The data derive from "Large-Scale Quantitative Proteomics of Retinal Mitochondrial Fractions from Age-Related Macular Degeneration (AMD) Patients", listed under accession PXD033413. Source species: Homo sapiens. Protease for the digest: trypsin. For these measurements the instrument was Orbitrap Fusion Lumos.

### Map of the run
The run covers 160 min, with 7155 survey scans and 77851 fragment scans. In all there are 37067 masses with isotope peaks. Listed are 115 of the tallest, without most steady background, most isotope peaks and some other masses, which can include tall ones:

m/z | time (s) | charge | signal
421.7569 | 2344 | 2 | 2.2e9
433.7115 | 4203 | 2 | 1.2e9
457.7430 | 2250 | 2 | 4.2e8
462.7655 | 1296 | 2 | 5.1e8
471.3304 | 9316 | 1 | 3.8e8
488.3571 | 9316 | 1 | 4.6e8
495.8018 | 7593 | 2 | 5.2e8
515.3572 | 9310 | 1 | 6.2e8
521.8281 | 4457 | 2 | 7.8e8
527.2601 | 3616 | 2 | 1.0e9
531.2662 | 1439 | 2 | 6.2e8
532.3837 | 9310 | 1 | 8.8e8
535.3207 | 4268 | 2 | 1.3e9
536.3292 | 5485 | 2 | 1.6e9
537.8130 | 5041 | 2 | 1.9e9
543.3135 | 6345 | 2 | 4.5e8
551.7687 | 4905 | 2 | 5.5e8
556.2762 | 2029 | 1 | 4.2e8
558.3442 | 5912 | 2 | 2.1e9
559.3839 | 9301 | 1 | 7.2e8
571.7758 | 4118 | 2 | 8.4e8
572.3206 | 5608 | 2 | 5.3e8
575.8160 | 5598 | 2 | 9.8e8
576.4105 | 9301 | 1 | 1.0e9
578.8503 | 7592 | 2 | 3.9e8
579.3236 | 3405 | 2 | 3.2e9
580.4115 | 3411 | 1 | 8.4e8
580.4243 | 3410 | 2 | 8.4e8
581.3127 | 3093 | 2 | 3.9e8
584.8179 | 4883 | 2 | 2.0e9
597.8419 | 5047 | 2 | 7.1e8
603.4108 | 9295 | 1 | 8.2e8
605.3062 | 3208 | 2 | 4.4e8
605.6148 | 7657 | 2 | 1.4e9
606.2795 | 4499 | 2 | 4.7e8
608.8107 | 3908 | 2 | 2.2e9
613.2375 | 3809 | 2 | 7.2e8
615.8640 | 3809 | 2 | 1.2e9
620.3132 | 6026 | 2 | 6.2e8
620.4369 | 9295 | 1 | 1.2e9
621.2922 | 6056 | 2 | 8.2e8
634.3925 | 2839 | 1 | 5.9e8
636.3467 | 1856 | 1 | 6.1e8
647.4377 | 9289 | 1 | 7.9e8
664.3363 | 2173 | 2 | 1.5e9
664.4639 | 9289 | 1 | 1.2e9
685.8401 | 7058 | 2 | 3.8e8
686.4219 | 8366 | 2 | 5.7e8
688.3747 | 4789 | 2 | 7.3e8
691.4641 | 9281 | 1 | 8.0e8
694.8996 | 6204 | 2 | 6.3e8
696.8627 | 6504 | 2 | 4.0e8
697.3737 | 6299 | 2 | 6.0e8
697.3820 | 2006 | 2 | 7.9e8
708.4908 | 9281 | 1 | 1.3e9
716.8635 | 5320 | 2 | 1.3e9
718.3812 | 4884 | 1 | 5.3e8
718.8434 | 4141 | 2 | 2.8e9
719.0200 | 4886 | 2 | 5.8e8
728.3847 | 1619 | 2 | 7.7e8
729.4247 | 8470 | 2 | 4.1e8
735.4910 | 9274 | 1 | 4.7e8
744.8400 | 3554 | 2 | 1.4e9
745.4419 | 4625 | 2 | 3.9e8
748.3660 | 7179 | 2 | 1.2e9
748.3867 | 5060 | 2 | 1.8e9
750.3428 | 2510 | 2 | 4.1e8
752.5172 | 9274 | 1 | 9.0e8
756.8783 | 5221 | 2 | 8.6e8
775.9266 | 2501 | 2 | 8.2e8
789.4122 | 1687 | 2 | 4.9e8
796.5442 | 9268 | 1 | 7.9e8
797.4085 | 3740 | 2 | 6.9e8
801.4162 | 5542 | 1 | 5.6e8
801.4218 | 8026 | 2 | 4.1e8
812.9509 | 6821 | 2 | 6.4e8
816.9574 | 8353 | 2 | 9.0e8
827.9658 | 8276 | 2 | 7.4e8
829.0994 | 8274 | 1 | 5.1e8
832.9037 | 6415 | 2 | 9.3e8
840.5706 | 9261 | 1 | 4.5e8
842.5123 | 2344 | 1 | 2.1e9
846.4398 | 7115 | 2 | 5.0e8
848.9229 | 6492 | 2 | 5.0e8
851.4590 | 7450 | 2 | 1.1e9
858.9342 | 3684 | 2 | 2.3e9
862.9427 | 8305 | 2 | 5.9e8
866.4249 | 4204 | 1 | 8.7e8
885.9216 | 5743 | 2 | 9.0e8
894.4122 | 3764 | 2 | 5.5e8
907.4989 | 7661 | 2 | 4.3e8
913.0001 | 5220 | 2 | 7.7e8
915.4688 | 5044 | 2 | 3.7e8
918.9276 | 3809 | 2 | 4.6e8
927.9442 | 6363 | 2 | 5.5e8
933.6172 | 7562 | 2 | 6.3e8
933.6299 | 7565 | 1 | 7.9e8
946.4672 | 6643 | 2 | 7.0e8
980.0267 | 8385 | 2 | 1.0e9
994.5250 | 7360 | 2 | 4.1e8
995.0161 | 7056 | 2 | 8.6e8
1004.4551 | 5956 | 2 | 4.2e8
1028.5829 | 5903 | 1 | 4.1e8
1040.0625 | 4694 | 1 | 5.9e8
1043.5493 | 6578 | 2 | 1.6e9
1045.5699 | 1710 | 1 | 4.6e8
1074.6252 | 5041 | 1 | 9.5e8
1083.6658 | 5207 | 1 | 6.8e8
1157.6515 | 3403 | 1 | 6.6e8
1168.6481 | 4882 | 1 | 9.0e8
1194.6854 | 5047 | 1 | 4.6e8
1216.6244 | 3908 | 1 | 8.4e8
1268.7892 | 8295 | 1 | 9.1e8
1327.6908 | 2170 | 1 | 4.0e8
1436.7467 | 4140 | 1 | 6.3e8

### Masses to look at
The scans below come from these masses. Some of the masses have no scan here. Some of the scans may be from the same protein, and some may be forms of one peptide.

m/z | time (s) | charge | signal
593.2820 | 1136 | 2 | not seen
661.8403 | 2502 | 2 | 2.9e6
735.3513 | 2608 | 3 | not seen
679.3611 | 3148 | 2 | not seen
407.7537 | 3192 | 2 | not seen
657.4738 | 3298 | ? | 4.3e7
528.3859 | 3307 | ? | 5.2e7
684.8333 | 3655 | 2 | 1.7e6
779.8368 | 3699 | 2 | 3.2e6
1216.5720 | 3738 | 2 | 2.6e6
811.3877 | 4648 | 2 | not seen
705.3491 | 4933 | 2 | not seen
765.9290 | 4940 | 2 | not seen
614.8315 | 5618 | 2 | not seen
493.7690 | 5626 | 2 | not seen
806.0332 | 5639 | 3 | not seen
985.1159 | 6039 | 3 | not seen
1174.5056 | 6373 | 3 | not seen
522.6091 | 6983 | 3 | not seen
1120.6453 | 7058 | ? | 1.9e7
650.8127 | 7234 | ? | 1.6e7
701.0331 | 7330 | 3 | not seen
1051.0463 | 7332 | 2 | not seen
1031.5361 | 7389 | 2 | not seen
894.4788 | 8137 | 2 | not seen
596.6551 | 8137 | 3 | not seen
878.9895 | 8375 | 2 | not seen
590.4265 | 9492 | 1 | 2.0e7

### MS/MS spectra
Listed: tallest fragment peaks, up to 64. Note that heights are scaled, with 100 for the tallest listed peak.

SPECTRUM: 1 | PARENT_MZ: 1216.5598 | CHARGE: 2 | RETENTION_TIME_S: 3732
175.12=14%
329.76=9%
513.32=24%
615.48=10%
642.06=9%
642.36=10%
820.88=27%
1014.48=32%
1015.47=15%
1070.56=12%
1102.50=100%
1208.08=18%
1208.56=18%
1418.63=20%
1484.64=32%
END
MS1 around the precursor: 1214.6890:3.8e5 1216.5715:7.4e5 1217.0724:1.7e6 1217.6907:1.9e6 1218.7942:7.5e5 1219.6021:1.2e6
Annotated peaks: y19^2+ at 1102.50 | y9 at 1014.48 | y13 at 1484.64 | y14^2+ at 820.88 | y5 at 513.32 | b12 at 1418.63 | y1 at 175.12 | y6 at 642.36
Call: LDLSAYERPEEDENEEAPVAR
Confidence: 0.90
Could also be: nothing close

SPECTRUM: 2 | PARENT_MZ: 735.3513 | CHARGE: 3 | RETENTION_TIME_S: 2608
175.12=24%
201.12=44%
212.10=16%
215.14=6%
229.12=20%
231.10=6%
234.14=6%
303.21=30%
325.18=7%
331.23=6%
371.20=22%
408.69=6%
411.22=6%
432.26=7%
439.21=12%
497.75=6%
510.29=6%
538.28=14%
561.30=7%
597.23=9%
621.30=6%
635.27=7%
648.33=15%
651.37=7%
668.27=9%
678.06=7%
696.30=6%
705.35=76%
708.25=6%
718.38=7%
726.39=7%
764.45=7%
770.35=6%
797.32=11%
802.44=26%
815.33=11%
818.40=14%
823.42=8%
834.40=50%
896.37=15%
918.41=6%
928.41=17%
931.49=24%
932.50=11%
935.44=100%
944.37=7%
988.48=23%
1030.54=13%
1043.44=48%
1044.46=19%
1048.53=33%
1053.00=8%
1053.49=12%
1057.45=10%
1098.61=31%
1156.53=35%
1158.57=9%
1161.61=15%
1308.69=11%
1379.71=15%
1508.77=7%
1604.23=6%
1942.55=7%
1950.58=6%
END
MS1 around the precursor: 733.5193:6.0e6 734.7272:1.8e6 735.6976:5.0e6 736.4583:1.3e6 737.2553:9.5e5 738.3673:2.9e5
Annotated peaks: y8 at 935.44 | y6 at 705.35 | y7 at 834.40 | b10 at 1043.44 | a2 at 201.12 | b11 at 1156.53 | y9 at 1048.53 | y2 at 303.21 | y1 at 175.12 | y18^2+ at 988.48 | b2 at 229.12 | y19-NH3^2+ at 1044.46 | y10 at 1161.61 | y12 at 1379.71 | b9 at 896.37 | y5 at 648.33 | y11 at 1308.69 | y14^2+ at 823.42 | y19^2+ at 1053.00 | y4 at 561.30 | y13 at 1508.77 | y3 at 432.26 | y8-NH3 at 918.41 | b7 at 696.30 | internal-TE at 231.10 | y7-H2O^2+ at 408.69 | internal-LT at 215.14
Call: VEGTDGHEAFLLTEGSEEKR
Confidence: 0.99
Could also be: nothing close

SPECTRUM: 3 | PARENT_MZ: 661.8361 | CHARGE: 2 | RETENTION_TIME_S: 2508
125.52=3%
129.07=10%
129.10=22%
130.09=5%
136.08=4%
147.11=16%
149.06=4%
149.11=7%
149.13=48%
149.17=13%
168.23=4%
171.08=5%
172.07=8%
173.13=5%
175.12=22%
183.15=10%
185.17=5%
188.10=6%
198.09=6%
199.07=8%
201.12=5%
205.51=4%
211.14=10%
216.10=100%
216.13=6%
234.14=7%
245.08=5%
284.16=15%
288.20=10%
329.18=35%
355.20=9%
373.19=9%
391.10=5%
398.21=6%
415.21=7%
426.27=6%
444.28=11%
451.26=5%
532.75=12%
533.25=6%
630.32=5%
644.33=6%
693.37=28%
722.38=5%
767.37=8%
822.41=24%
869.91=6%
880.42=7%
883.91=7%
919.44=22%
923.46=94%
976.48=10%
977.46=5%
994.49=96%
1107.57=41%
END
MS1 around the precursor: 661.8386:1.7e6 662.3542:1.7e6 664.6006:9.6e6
Annotated peaks: b2 at 216.10 | y8 at 994.49 | y7 at 923.46 | y9 at 1107.57 | b3 at 329.18 | y5 at 693.37 | y6 at 822.41 | y1 at 175.12 | y2 at 288.20 | y8-H2O at 976.48 | b2-NH3 at 199.07 | a2 at 188.10 | b2-H2O at 198.09 | y8-NH3 at 977.46 | y3 at 451.26 | imm Y at 136.08
Call: TNLATENQYLR
Confidence: 0.99
Could also be: nothing close

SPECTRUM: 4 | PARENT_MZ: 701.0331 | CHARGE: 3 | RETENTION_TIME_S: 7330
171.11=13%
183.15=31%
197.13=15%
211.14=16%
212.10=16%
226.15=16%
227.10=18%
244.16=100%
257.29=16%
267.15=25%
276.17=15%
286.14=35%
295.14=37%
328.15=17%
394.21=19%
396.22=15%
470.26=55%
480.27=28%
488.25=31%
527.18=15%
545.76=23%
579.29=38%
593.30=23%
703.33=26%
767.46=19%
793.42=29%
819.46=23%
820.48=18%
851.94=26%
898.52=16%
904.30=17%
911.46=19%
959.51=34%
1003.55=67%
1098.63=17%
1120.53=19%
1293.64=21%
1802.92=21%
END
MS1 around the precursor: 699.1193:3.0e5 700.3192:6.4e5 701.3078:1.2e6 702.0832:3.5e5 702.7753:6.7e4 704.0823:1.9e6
Annotated peaks: y2 at 244.16 | y4 at 470.26 | b3 at 286.14 | y15^2+ at 851.94 | b13^2+ at 703.33 | b6 at 593.30 | b10^2+ at 545.76 | y7 at 767.46 | y10 at 1098.63 | y8 at 898.52 | y2-H2O at 226.15
Call: ADVIHGC(cam)LHSIMALLPEPK
Confidence: 0.99
Could also be: nothing close

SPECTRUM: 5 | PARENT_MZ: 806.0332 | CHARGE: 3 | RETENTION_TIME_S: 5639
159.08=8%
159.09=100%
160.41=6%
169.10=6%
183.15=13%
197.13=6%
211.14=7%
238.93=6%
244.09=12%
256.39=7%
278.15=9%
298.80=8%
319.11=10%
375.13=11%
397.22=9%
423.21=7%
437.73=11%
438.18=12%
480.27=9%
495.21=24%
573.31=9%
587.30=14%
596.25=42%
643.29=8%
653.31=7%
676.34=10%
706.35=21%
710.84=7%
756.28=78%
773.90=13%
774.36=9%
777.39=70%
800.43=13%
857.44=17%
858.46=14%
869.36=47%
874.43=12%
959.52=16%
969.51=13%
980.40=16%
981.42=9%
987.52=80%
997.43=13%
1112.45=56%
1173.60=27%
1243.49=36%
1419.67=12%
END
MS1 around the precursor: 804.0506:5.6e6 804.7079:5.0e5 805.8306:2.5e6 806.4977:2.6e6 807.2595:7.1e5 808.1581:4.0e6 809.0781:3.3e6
Annotated peaks: imm W at 159.09 | b9 at 987.52 | y6 at 756.28 | b7 at 777.39 | y9 at 1112.45 | y7 at 869.36 | y5 at 596.25 | y10 at 1243.49 | b10 at 1173.60 | y4 at 495.21 | b6 at 706.35 | a9 at 959.52 | y8-NH3 at 980.40 | b10^2+ at 587.30 | internal-PL-CO at 183.15 | y8 at 997.43 | b9-H2O at 969.51 | b12 at 1419.67 | y3 at 438.18 | internal-DQ at 244.09 | b8 at 874.43 | b8^2+ at 437.73 | internal-MDQ at 375.13 | internal-PLQHEA at 676.34 | internal-C(cam)TG at 319.11 | b13^2+ at 774.36 | internal-PLW at 397.22 | y2 at 278.15 | internal-TG at 159.08 | internal-PLWMD at 643.29 | internal-PL at 211.14 | internal-AP at 169.10
Call: TPLQHEAPLWMDQLC(cam)TGC(cam)MK
Confidence: 0.99
Could also be: nothing close

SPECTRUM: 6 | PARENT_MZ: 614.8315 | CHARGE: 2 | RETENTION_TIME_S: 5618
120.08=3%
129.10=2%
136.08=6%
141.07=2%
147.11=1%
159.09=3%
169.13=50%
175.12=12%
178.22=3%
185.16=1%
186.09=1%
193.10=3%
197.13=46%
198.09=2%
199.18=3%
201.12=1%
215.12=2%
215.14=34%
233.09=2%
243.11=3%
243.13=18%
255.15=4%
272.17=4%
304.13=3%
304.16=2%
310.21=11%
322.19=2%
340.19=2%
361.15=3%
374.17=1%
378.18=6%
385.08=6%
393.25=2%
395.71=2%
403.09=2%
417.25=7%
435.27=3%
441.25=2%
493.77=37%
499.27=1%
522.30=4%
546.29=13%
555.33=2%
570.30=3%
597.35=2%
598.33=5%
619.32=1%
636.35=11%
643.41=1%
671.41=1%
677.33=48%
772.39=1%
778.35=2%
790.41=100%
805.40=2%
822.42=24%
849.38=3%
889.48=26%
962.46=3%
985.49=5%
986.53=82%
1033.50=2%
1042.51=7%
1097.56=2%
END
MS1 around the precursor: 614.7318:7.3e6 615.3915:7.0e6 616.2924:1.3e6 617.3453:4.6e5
Annotated peaks: y6 at 790.41 | y8 at 986.53 | internal-PV-CO at 169.13 | y5 at 677.33 | internal-PV at 197.13 | y8^2+ at 493.77 | a2 at 215.14 | y7 at 889.48 | b2 at 243.13 | y4 at 546.29 | y1 at 175.12 | internal-PVI at 310.21 | y3 at 417.25 | internal-PVIME at 570.30 | y2 at 304.16 | y9-H2O at 1097.56 | internal-PVIM at 441.25 | b3 at 340.19 | y6^2+ at 395.71 | internal-IME at 374.17
Call: LEPVIMELER
Confidence: 0.99
Could also be: nothing close
Looks chimeric with: GGAGYWNSLFR (2+, m/z 614.30): b3 at 186.09 | b4 at 243.11 | y2 at 322.19 | y3 at 435.27 | y4 at 522.30 | y5 at 636.35 | y6 at 822.42 | y7 at 985.49 | y8 at 1042.51

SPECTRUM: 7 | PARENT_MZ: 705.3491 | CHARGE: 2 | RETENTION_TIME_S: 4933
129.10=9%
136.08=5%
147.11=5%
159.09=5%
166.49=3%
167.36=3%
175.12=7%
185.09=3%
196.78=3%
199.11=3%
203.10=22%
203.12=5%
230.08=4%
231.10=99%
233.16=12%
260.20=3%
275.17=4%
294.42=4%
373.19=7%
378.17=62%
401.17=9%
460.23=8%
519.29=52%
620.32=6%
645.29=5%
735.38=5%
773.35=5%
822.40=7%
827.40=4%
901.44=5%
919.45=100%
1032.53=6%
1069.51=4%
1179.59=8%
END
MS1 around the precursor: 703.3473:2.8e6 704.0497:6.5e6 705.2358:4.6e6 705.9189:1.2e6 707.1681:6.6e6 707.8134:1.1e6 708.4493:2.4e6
Annotated peaks: y8 at 919.45 | b2 at 231.10 | b3 at 378.17 | y4 at 519.29 | a2 at 203.10 | y1-H2O at 129.10 | internal-PSTD at 401.17 | y10 at 1179.59 | y8^2+ at 460.23 | y7 at 822.40 | internal-PFQ at 373.19 | y9 at 1032.53 | y8-H2O at 901.44 | y1 at 147.11 | y2 at 275.17 | internal-PS at 185.09
Call: TEFIPSTDPFQK
Confidence: 0.99
Could also be: nothing close

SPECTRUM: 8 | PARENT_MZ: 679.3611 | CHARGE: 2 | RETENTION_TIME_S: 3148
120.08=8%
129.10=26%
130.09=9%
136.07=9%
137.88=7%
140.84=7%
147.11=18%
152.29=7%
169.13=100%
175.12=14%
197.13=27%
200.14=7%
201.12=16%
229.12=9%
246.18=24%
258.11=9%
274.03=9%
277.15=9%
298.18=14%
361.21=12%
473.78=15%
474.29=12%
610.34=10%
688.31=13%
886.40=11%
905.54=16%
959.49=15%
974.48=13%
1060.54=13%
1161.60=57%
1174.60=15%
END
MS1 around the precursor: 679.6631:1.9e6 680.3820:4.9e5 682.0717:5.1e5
Annotated peaks: a2 at 169.13 | y10 at 1161.60 | b2 at 197.13 | y1-H2O at 129.10 | y2 at 246.18 | y1 at 147.11 | internal-VT at 201.12 | y8 at 959.49 | b3 at 298.18 | y9 at 1060.54 | y4 at 474.29 | y3 at 361.21 | internal-LD at 229.12 | y1-NH3 at 130.09 | internal-EQ at 258.11
Call: PVTTEEQVLDVK
Confidence: 0.99
Could also be: nothing close

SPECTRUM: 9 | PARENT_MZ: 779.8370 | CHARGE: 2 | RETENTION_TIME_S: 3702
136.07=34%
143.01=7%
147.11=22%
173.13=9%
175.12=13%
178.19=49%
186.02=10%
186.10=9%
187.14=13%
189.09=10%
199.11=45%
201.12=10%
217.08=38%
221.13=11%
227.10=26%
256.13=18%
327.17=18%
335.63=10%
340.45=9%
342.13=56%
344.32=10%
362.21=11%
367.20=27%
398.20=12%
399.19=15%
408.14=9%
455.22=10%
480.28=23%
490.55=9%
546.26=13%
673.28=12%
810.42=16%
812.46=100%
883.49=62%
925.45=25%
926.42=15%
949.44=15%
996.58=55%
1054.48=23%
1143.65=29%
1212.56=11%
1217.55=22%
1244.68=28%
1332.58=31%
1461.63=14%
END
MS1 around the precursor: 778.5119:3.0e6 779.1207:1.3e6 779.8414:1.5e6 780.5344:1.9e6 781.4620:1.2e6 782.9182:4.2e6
Annotated peaks: b3 at 342.13 | a2 at 199.11 | imm Y at 136.07 | y11 at 1332.58 | y3 at 367.20 | b2 at 227.10 | y8 at 925.45 | y4 at 480.28 | y9 at 1054.48 | y1 at 147.11 | y10 at 1217.55 | y7 at 810.42 | internal-EDY at 408.14
Call: PEDYEDGC(cam)ILGYK
Confidence: 0.99
Could also be: nothing close

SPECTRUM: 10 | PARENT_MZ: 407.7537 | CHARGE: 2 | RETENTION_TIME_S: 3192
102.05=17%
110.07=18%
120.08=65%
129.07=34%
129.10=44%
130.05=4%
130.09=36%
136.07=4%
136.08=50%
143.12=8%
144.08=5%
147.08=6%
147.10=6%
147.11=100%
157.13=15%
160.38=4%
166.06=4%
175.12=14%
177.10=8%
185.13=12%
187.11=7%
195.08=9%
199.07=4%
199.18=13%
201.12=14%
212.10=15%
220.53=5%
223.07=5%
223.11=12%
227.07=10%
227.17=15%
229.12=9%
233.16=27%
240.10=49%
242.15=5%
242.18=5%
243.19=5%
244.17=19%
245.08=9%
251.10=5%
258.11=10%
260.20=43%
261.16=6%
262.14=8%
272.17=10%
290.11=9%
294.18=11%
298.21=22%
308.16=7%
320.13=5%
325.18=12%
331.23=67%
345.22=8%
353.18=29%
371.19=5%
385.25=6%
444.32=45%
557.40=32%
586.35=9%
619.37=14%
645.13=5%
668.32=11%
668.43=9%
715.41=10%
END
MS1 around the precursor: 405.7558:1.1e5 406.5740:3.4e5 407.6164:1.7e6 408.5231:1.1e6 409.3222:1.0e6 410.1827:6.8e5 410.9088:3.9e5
Annotated peaks: y1 at 147.11 | y3 at 331.23 | b2-H2O at 240.10 | y4 at 444.32 | y1-H2O at 129.10 | y2 at 260.20 | y1-NH3 at 130.09 | y5 at 557.40 | b3-H2O at 353.18 | internal-LLA at 298.21 | a1 at 102.05 | internal-LA-CO at 157.13 | internal-LL at 227.17 | internal-LL-CO at 199.18 | internal-LA at 185.13 | b2 at 258.11 | y6-NH3 at 668.43 | b3 at 371.19 | internal-QL at 242.15
Call: EQLLALK
Confidence: 0.40
Could also be: EQLIALK, 0.40; EQLAILK, 0.20

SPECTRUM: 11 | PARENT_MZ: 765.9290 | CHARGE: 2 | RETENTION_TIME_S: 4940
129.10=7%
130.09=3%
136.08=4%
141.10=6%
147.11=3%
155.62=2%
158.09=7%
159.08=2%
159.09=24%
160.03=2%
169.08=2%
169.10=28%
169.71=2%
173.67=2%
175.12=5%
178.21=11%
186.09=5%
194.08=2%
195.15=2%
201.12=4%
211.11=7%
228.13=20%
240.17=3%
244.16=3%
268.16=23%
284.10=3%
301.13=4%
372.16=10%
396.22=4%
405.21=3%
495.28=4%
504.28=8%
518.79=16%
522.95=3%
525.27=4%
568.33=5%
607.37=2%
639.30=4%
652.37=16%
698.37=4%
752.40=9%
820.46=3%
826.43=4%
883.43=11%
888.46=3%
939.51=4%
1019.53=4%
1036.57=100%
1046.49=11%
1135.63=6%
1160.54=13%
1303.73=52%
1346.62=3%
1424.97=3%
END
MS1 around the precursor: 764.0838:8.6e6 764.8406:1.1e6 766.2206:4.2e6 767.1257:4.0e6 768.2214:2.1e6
Annotated peaks: y8 at 1036.57 | y11 at 1303.73 | internal-PA at 169.10 | internal-PAV at 268.16 | b2 at 228.13 | y8^2+ at 518.79 | y11^2+ at 652.37 | b2-NH3 at 211.11 | y1-NH3 at 158.09 | internal-PA-CO at 141.10 | y9 at 1135.63 | y9^2+ at 568.33 | y1 at 175.12 | b4 at 396.22 | y6 at 826.43 | y5 at 698.37 | y6-NH3^2+ at 405.21
Call: VQPAVPLQC(cam)LLHR
Confidence: 0.99
Could also be: nothing close
Looks chimeric with: NAWNYMLNNYTK (2+, m/z 766.35): y1 at 147.11 | b2 at 186.09 | b3 at 372.16 | y5 at 639.30 | y6 at 752.40 | y7 at 883.43 | y8 at 1046.49 | y9 at 1160.54 | y10 at 1346.62

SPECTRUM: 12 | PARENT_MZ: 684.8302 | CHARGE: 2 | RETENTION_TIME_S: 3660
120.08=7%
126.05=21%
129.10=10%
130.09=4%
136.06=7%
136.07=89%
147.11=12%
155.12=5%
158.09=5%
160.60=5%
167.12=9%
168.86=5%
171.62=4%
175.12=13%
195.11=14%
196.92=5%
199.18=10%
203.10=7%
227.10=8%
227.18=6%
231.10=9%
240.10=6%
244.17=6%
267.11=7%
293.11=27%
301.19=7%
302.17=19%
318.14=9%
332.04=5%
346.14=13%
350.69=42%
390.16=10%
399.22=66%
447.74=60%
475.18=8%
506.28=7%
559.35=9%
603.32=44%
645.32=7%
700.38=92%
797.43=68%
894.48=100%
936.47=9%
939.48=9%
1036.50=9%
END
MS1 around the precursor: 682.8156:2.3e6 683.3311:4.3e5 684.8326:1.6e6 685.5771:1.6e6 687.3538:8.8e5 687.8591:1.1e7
Annotated peaks: y8 at 894.48 | y6 at 700.38 | imm Y at 136.07 | y7 at 797.43 | y7^2+ at 399.22 | y8^2+ at 447.74 | y5 at 603.32 | y6^2+ at 350.69 | internal-YE at 293.11 | internal-PP at 195.11 | y1 at 175.12 | b3 at 346.14 | internal-YEP at 390.16 | a3 at 318.14 | internal-PP-CO at 167.12 | internal-EP at 227.10 | y4 at 506.28 | y1-NH3 at 158.09
Call: (pyro)-QAYEPPPPPAYR
Confidence: 0.99
Could also be: nothing close

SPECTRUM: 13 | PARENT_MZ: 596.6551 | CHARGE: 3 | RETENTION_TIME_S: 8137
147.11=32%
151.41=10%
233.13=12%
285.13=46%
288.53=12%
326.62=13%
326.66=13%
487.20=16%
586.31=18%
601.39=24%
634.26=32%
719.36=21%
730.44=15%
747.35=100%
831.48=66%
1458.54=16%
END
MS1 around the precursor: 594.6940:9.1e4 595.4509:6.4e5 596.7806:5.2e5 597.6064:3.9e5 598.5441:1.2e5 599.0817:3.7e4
Annotated peaks: b6 at 747.35 | y7 at 831.48 | b2 at 285.13 | b5 at 634.26 | y1 at 147.11 | y5 at 601.39 | y6 at 730.44
Call: FHFSDLPLTELELVK
Confidence: 0.99
Could also be: nothing close

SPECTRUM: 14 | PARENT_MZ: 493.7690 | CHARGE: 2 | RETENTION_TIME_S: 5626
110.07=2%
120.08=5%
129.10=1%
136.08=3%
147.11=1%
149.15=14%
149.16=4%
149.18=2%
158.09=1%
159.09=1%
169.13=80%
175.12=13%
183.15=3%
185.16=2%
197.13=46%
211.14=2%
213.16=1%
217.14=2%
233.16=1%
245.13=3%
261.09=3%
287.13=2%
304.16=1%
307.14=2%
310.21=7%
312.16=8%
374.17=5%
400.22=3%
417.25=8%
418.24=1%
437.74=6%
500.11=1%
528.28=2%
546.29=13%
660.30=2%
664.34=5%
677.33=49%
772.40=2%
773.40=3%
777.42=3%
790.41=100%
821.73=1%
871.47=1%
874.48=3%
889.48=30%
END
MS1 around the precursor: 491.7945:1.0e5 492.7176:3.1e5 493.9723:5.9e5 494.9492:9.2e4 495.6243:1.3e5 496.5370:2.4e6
Compared with scan 6, the neutral mass is about 242.12 Da lighter. Shared peaks include that scan's y1, y2, y3, y4, y5, y6 and y7.
Annotated peaks: y6 at 790.41 | a2 at 169.13 | y5 at 677.33 | b2 at 197.13 | y7 at 889.48 | y1 at 175.12 | y4 at 546.29 | y3 at 417.25 | b3 at 310.21 | internal-IME at 374.17 | y3-NH3 at 400.22 | internal-ME at 261.09 | internal-IM at 245.13 | y2-NH3 at 287.13 | internal-IM-CO at 217.14 | internal-VI-CO at 185.16 | y4-H2O at 528.28 | y6-H2O at 772.40 | y5-NH3 at 660.30 | y1-NH3 at 158.09 | y2 at 304.16 | y7-H2O at 871.47 | internal-VI at 213.16
Call: PVIMELER
Confidence: 0.99
Could also be: nothing close

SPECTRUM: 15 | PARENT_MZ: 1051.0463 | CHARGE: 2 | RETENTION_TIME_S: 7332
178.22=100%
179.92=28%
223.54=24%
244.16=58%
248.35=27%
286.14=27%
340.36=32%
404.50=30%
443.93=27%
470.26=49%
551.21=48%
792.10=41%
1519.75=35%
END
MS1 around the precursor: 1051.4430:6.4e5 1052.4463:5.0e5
The same neutral mass as scan 4, in a different charge state and at about the same time. Recurring here: that scan's b3, y2 and y4.
Annotated peaks: y2 at 244.16 | y4 at 470.26 | b3 at 286.14
Call: ADVIHGC(cam)LHSIMALLPEPK
Confidence: 0.60
Could also be: something unlisted, 0.40

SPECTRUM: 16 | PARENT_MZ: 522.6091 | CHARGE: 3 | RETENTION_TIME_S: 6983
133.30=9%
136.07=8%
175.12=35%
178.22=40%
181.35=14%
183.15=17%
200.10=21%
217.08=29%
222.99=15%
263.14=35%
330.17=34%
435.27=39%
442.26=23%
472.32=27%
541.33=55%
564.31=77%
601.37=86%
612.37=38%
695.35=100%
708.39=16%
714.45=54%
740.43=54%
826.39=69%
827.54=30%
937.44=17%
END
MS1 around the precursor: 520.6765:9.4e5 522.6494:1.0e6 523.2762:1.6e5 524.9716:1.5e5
Annotated peaks: y5 at 695.35 | y4 at 564.31 | y6 at 826.39 | b5 at 541.33 | b7 at 740.43 | y3 at 435.27 | b6 at 612.37 | y1 at 175.12 | b4 at 442.26 | internal-AQ at 200.10
Call: KAELVAQMMEFIR
Confidence: 0.99
Could also be: nothing close

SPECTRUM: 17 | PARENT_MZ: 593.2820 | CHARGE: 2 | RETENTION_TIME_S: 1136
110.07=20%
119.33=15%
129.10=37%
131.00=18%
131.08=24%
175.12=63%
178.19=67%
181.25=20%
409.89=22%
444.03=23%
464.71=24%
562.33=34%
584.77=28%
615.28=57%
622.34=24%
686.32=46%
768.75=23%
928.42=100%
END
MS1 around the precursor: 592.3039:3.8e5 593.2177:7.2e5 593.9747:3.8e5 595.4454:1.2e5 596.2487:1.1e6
Annotated peaks: y8 at 928.42 | y1 at 175.12 | y5 at 615.28 | p-NH3^2+ at 584.77 | y8^2+ at 464.71
Call: EKNQADPNNR
Confidence: 0.90
Could also be: SAVGNAAHTSDR, 0.05

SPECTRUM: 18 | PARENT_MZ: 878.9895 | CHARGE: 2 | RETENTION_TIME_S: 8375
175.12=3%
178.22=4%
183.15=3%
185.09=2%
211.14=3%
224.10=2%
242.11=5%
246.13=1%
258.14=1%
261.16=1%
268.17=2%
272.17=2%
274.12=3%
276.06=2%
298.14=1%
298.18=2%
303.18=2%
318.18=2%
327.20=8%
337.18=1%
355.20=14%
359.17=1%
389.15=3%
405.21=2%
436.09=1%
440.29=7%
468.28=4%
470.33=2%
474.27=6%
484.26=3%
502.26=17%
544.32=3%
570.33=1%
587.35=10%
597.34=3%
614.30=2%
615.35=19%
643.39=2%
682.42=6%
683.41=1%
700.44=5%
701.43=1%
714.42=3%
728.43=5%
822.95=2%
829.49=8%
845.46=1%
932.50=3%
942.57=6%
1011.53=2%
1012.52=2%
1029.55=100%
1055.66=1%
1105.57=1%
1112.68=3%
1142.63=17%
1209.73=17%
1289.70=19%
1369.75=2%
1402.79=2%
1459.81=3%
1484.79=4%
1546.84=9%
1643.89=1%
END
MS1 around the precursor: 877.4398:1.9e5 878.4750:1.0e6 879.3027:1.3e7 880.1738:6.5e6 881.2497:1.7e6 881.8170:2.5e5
Annotated peaks: y11 at 1029.55 | y13 at 1289.70 | b6 at 615.35 | internal-PSGLF at 502.26 | y12 at 1142.63 | b4 at 355.20 | a6 at 587.35 | y16 at 1546.84 | a4 at 327.20 | a5 at 440.29 | internal-PSG at 242.11 | a7 at 700.44 | b7 at 728.43 | b5 at 468.28 | b2 at 211.14 | a2 at 183.15 | y10 at 932.50 | y15 at 1459.81 | y8 at 714.42 | b6-H2O at 597.34 | y1 at 175.12 | y6 at 544.32 | y11-NH3 at 1012.52 | y7 at 643.39 | y14 at 1402.79 | y3 at 303.18 | internal-GLF at 318.18 | internal-PS at 185.09 | internal-SGLF at 405.21 | internal-PSG-H2O at 224.10 | y11-H2O at 1011.53 | b3 at 298.18 | b4-H2O at 337.18 | y17 at 1643.89 | y9 at 845.46 | internal-LF at 261.16 | internal-SGL at 258.14
Call: IPSGLFIPSMAVGAIAGR
Confidence: 0.99
Could also be: nothing close

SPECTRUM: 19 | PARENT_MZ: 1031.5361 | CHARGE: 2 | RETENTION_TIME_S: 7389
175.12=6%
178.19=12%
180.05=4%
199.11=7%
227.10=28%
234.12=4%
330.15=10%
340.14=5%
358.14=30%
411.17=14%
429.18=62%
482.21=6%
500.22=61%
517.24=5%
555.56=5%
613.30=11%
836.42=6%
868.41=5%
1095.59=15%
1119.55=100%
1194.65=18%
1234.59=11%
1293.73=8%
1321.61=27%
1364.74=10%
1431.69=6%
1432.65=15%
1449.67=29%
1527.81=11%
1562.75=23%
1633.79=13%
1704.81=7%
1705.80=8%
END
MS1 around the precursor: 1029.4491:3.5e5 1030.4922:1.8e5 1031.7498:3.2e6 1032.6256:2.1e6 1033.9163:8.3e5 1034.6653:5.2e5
Annotated peaks: y11 at 1194.65 | y10 at 1095.59 | y14 at 1527.81 | y13 at 1364.74 | y12 at 1293.73 | y1 at 175.12 | b8 at 868.41 | b5-H2O at 517.24 | a2 at 234.12
Call: NFSSVYAVVSALQSSPIHR
Confidence: 0.90
Could also be: nothing close

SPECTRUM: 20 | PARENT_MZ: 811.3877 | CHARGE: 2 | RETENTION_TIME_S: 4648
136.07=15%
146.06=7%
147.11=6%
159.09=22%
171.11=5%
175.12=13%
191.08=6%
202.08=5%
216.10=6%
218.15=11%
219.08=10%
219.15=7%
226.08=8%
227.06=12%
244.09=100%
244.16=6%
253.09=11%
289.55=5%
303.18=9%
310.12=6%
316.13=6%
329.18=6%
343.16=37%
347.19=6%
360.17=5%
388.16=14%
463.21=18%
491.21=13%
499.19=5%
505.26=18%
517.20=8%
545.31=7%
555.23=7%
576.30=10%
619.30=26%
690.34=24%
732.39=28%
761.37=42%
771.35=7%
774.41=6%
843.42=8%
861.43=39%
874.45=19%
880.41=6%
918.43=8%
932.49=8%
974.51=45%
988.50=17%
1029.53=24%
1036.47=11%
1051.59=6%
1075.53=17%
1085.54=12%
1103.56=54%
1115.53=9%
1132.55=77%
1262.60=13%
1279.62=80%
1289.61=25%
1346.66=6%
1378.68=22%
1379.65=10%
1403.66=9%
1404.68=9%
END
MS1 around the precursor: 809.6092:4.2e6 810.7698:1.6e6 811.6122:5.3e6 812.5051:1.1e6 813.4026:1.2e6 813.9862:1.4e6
Annotated peaks: b2 at 244.09 | y11 at 1279.62 | y10 at 1132.55 | y6 at 761.37 | b3 at 343.16 | y5 at 690.34 | y12 at 1378.68 | y7 at 874.45 | y3 at 463.21 | y8 at 988.50 | y9 at 1075.53 | y11-NH3 at 1262.60 | y1 at 175.12 | b2-NH3 at 227.06 | y4 at 576.30 | y10-NH3 at 1115.53 | y2 at 303.18 | b2-H2O at 226.08 | a2 at 216.10 | internal-SN at 202.08
Call: DQVFGSNLANLC(cam)QR
Confidence: 0.99
Could also be: nothing close
Looks chimeric with: MSGGWELELNGTEAK (2+, m/z 811.38): y1 at 147.11 | y2 at 218.15 | b2 at 219.08 | y3 at 347.19 | y5 at 505.26 | y6 at 619.30 | y7 at 732.39 | y8 at 861.43 | y9 at 974.51 | y10 at 1103.56 | y12 at 1346.66

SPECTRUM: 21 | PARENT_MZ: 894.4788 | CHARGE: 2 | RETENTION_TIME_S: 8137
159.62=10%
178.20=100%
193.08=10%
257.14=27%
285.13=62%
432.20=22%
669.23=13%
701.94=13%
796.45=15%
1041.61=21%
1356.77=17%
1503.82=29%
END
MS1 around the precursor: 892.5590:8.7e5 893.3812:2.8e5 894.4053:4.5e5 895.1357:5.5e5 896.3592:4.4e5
Annotated peaks: b2 at 285.13 | y13 at 1503.82 | a2 at 257.14 | b3 at 432.20 | y9 at 1041.61 | y12 at 1356.77
Call: FHFSDLPLTELELVK
Confidence: 0.60
Could also be: something unlisted, 0.40

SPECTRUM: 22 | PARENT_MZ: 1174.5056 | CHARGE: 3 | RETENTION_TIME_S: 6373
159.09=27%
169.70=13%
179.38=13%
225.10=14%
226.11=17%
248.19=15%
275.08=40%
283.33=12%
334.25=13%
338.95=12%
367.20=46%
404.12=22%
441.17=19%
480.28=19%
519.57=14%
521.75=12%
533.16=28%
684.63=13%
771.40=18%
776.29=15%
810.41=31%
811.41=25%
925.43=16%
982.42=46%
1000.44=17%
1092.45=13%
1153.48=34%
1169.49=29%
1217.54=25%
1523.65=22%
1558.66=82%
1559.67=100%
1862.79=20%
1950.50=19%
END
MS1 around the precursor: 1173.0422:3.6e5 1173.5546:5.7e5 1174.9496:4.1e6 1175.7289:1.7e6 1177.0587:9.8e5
Relative to scan 9, the neutral mass is about 1962.84 Da heavier. Recurring here: scan 9's y3, y4, y7, y8 and y10.
Annotated peaks: y13 isotope at 1559.67 | y13 at 1558.66 | b16^2+ at 982.42 | y3 at 367.20 | b2 at 275.08 | b9 at 1153.48 | y7 at 810.41 | b4 at 533.16 | imm W at 159.09 | y10 at 1217.54 | b3 at 404.12 | internal-HSTD at 441.17 | y4 at 480.28 | y8 at 925.43 | b6 at 776.29 | internal-HS at 225.10
Call: NC(cam)EEKDYTIWLAHSTDPEDYEDGC(cam)ILGYK
Confidence: 0.90
Could also be: nothing close

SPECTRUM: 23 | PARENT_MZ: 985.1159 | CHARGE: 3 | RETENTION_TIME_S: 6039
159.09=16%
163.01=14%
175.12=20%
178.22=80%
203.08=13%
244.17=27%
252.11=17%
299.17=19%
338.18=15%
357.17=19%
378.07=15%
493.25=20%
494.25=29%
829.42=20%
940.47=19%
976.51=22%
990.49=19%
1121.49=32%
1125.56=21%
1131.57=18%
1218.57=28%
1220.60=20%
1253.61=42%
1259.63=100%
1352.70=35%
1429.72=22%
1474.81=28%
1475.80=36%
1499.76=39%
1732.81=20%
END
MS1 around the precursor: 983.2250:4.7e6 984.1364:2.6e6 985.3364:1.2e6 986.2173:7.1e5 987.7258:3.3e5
Annotated peaks: b10 at 1121.49 | y11 at 1218.57 | y15 at 1732.81 | y1 at 175.12 | y7 at 829.42 | y8-NH3 at 940.47 | y10 at 1131.57 | imm W at 159.09 | b3 at 338.18
Call: SIHPDMPDLDVPAWC(cam)SSSQEFVAAHR at M+1
Confidence: 0.90
Could also be: nothing close

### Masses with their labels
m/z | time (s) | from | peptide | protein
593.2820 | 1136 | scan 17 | EKNQADPNNR | EPB41L4A
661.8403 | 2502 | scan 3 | TNLATENQYLR | CCPG1
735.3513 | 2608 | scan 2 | VEGTDGHEAFLLTEGSEEKR | MFN2
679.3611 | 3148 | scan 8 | PVTTEEQVLDVK | MFN2
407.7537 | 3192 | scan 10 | EQLLALK (only a guess) | CCDC134 (or a close relative), if the peptide is right
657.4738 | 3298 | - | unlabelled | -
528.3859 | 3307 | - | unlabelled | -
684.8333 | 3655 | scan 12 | (pyro)-QAYEPPPPPAYR | TRIP6
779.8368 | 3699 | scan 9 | PEDYEDGC(cam)ILGYK | SORT1
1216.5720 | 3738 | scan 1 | LDLSAYERPEEDENEEAPVAR | WDR81
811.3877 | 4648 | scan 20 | DQVFGSNLANLC(cam)QR | ARHGAP12
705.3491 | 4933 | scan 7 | TEFIPSTDPFQK | CCDC134
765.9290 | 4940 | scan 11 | VQPAVPLQC(cam)LLHR | WDR81
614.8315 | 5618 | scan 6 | LEPVIMELER | PFKFB2 (or a close relative)
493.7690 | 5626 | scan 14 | PVIMELER | PFKFB2 (or a close relative)
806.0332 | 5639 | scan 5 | TPLQHEAPLWMDQLC(cam)TGC(cam)MK | NT5DC2
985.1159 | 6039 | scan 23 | SIHPDMPDLDVPAWC(cam)SSSQEFVAAHR at M+1 | WDR81
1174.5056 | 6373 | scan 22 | NC(cam)EEKDYTIWLAHSTDPEDYEDGC(cam)ILGYK | SORT1
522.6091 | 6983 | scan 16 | KAELVAQMMEFIR | MROH1
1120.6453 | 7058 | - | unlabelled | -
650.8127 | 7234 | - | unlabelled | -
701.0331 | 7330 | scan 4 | ADVIHGC(cam)LHSIMALLPEPK | MROH1
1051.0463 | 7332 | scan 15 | ADVIHGC(cam)LHSIMALLPEPK (uncertain) | MROH1, if the peptide is right
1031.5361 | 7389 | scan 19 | NFSSVYAVVSALQSSPIHR | RGL2
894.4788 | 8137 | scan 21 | FHFSDLPLTELELVK (uncertain) | PDE6A, if the peptide is right
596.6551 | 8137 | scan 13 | FHFSDLPLTELELVK | PDE6A
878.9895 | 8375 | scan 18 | IPSGLFIPSMAVGAIAGR | CLCN4 (or a close relative)
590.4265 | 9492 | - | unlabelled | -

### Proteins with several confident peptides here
- Scans 1, 11 and 23: 3 peptides of WD repeat-containing protein 81 (WDR81, Q562E7). These scans cover residues 301-321, 504-529 and 757-769 of its 1941 residues.
- Scans 2 and 8: 2 peptides of Mitofusin-2 (MFN2, O95140). These scans cover residues 68-79 and 136-155 of its 757 residues.
- Scans 4 and 16: 2 peptides of Maestro heat-like repeat-containing protein family member 1 (MROH1, Q8NDA8). These scans cover residues 817-829 and 864-882 of its 1641 residues. Scan 15 may belong here too.
- Scans 6 and 14: 2 peptides of 6-phosphofructo-2-kinase/fructose-2,6-bisphosphatase 2 (PFKFB2, O60825). These scans cover residues 373-382 of its 505 residues. Each could also come from a close relative.
- Scans 9 and 22: 2 peptides of Sortilin (SORT1, Q99523). These scans cover residues 611-639 of its 831 residues.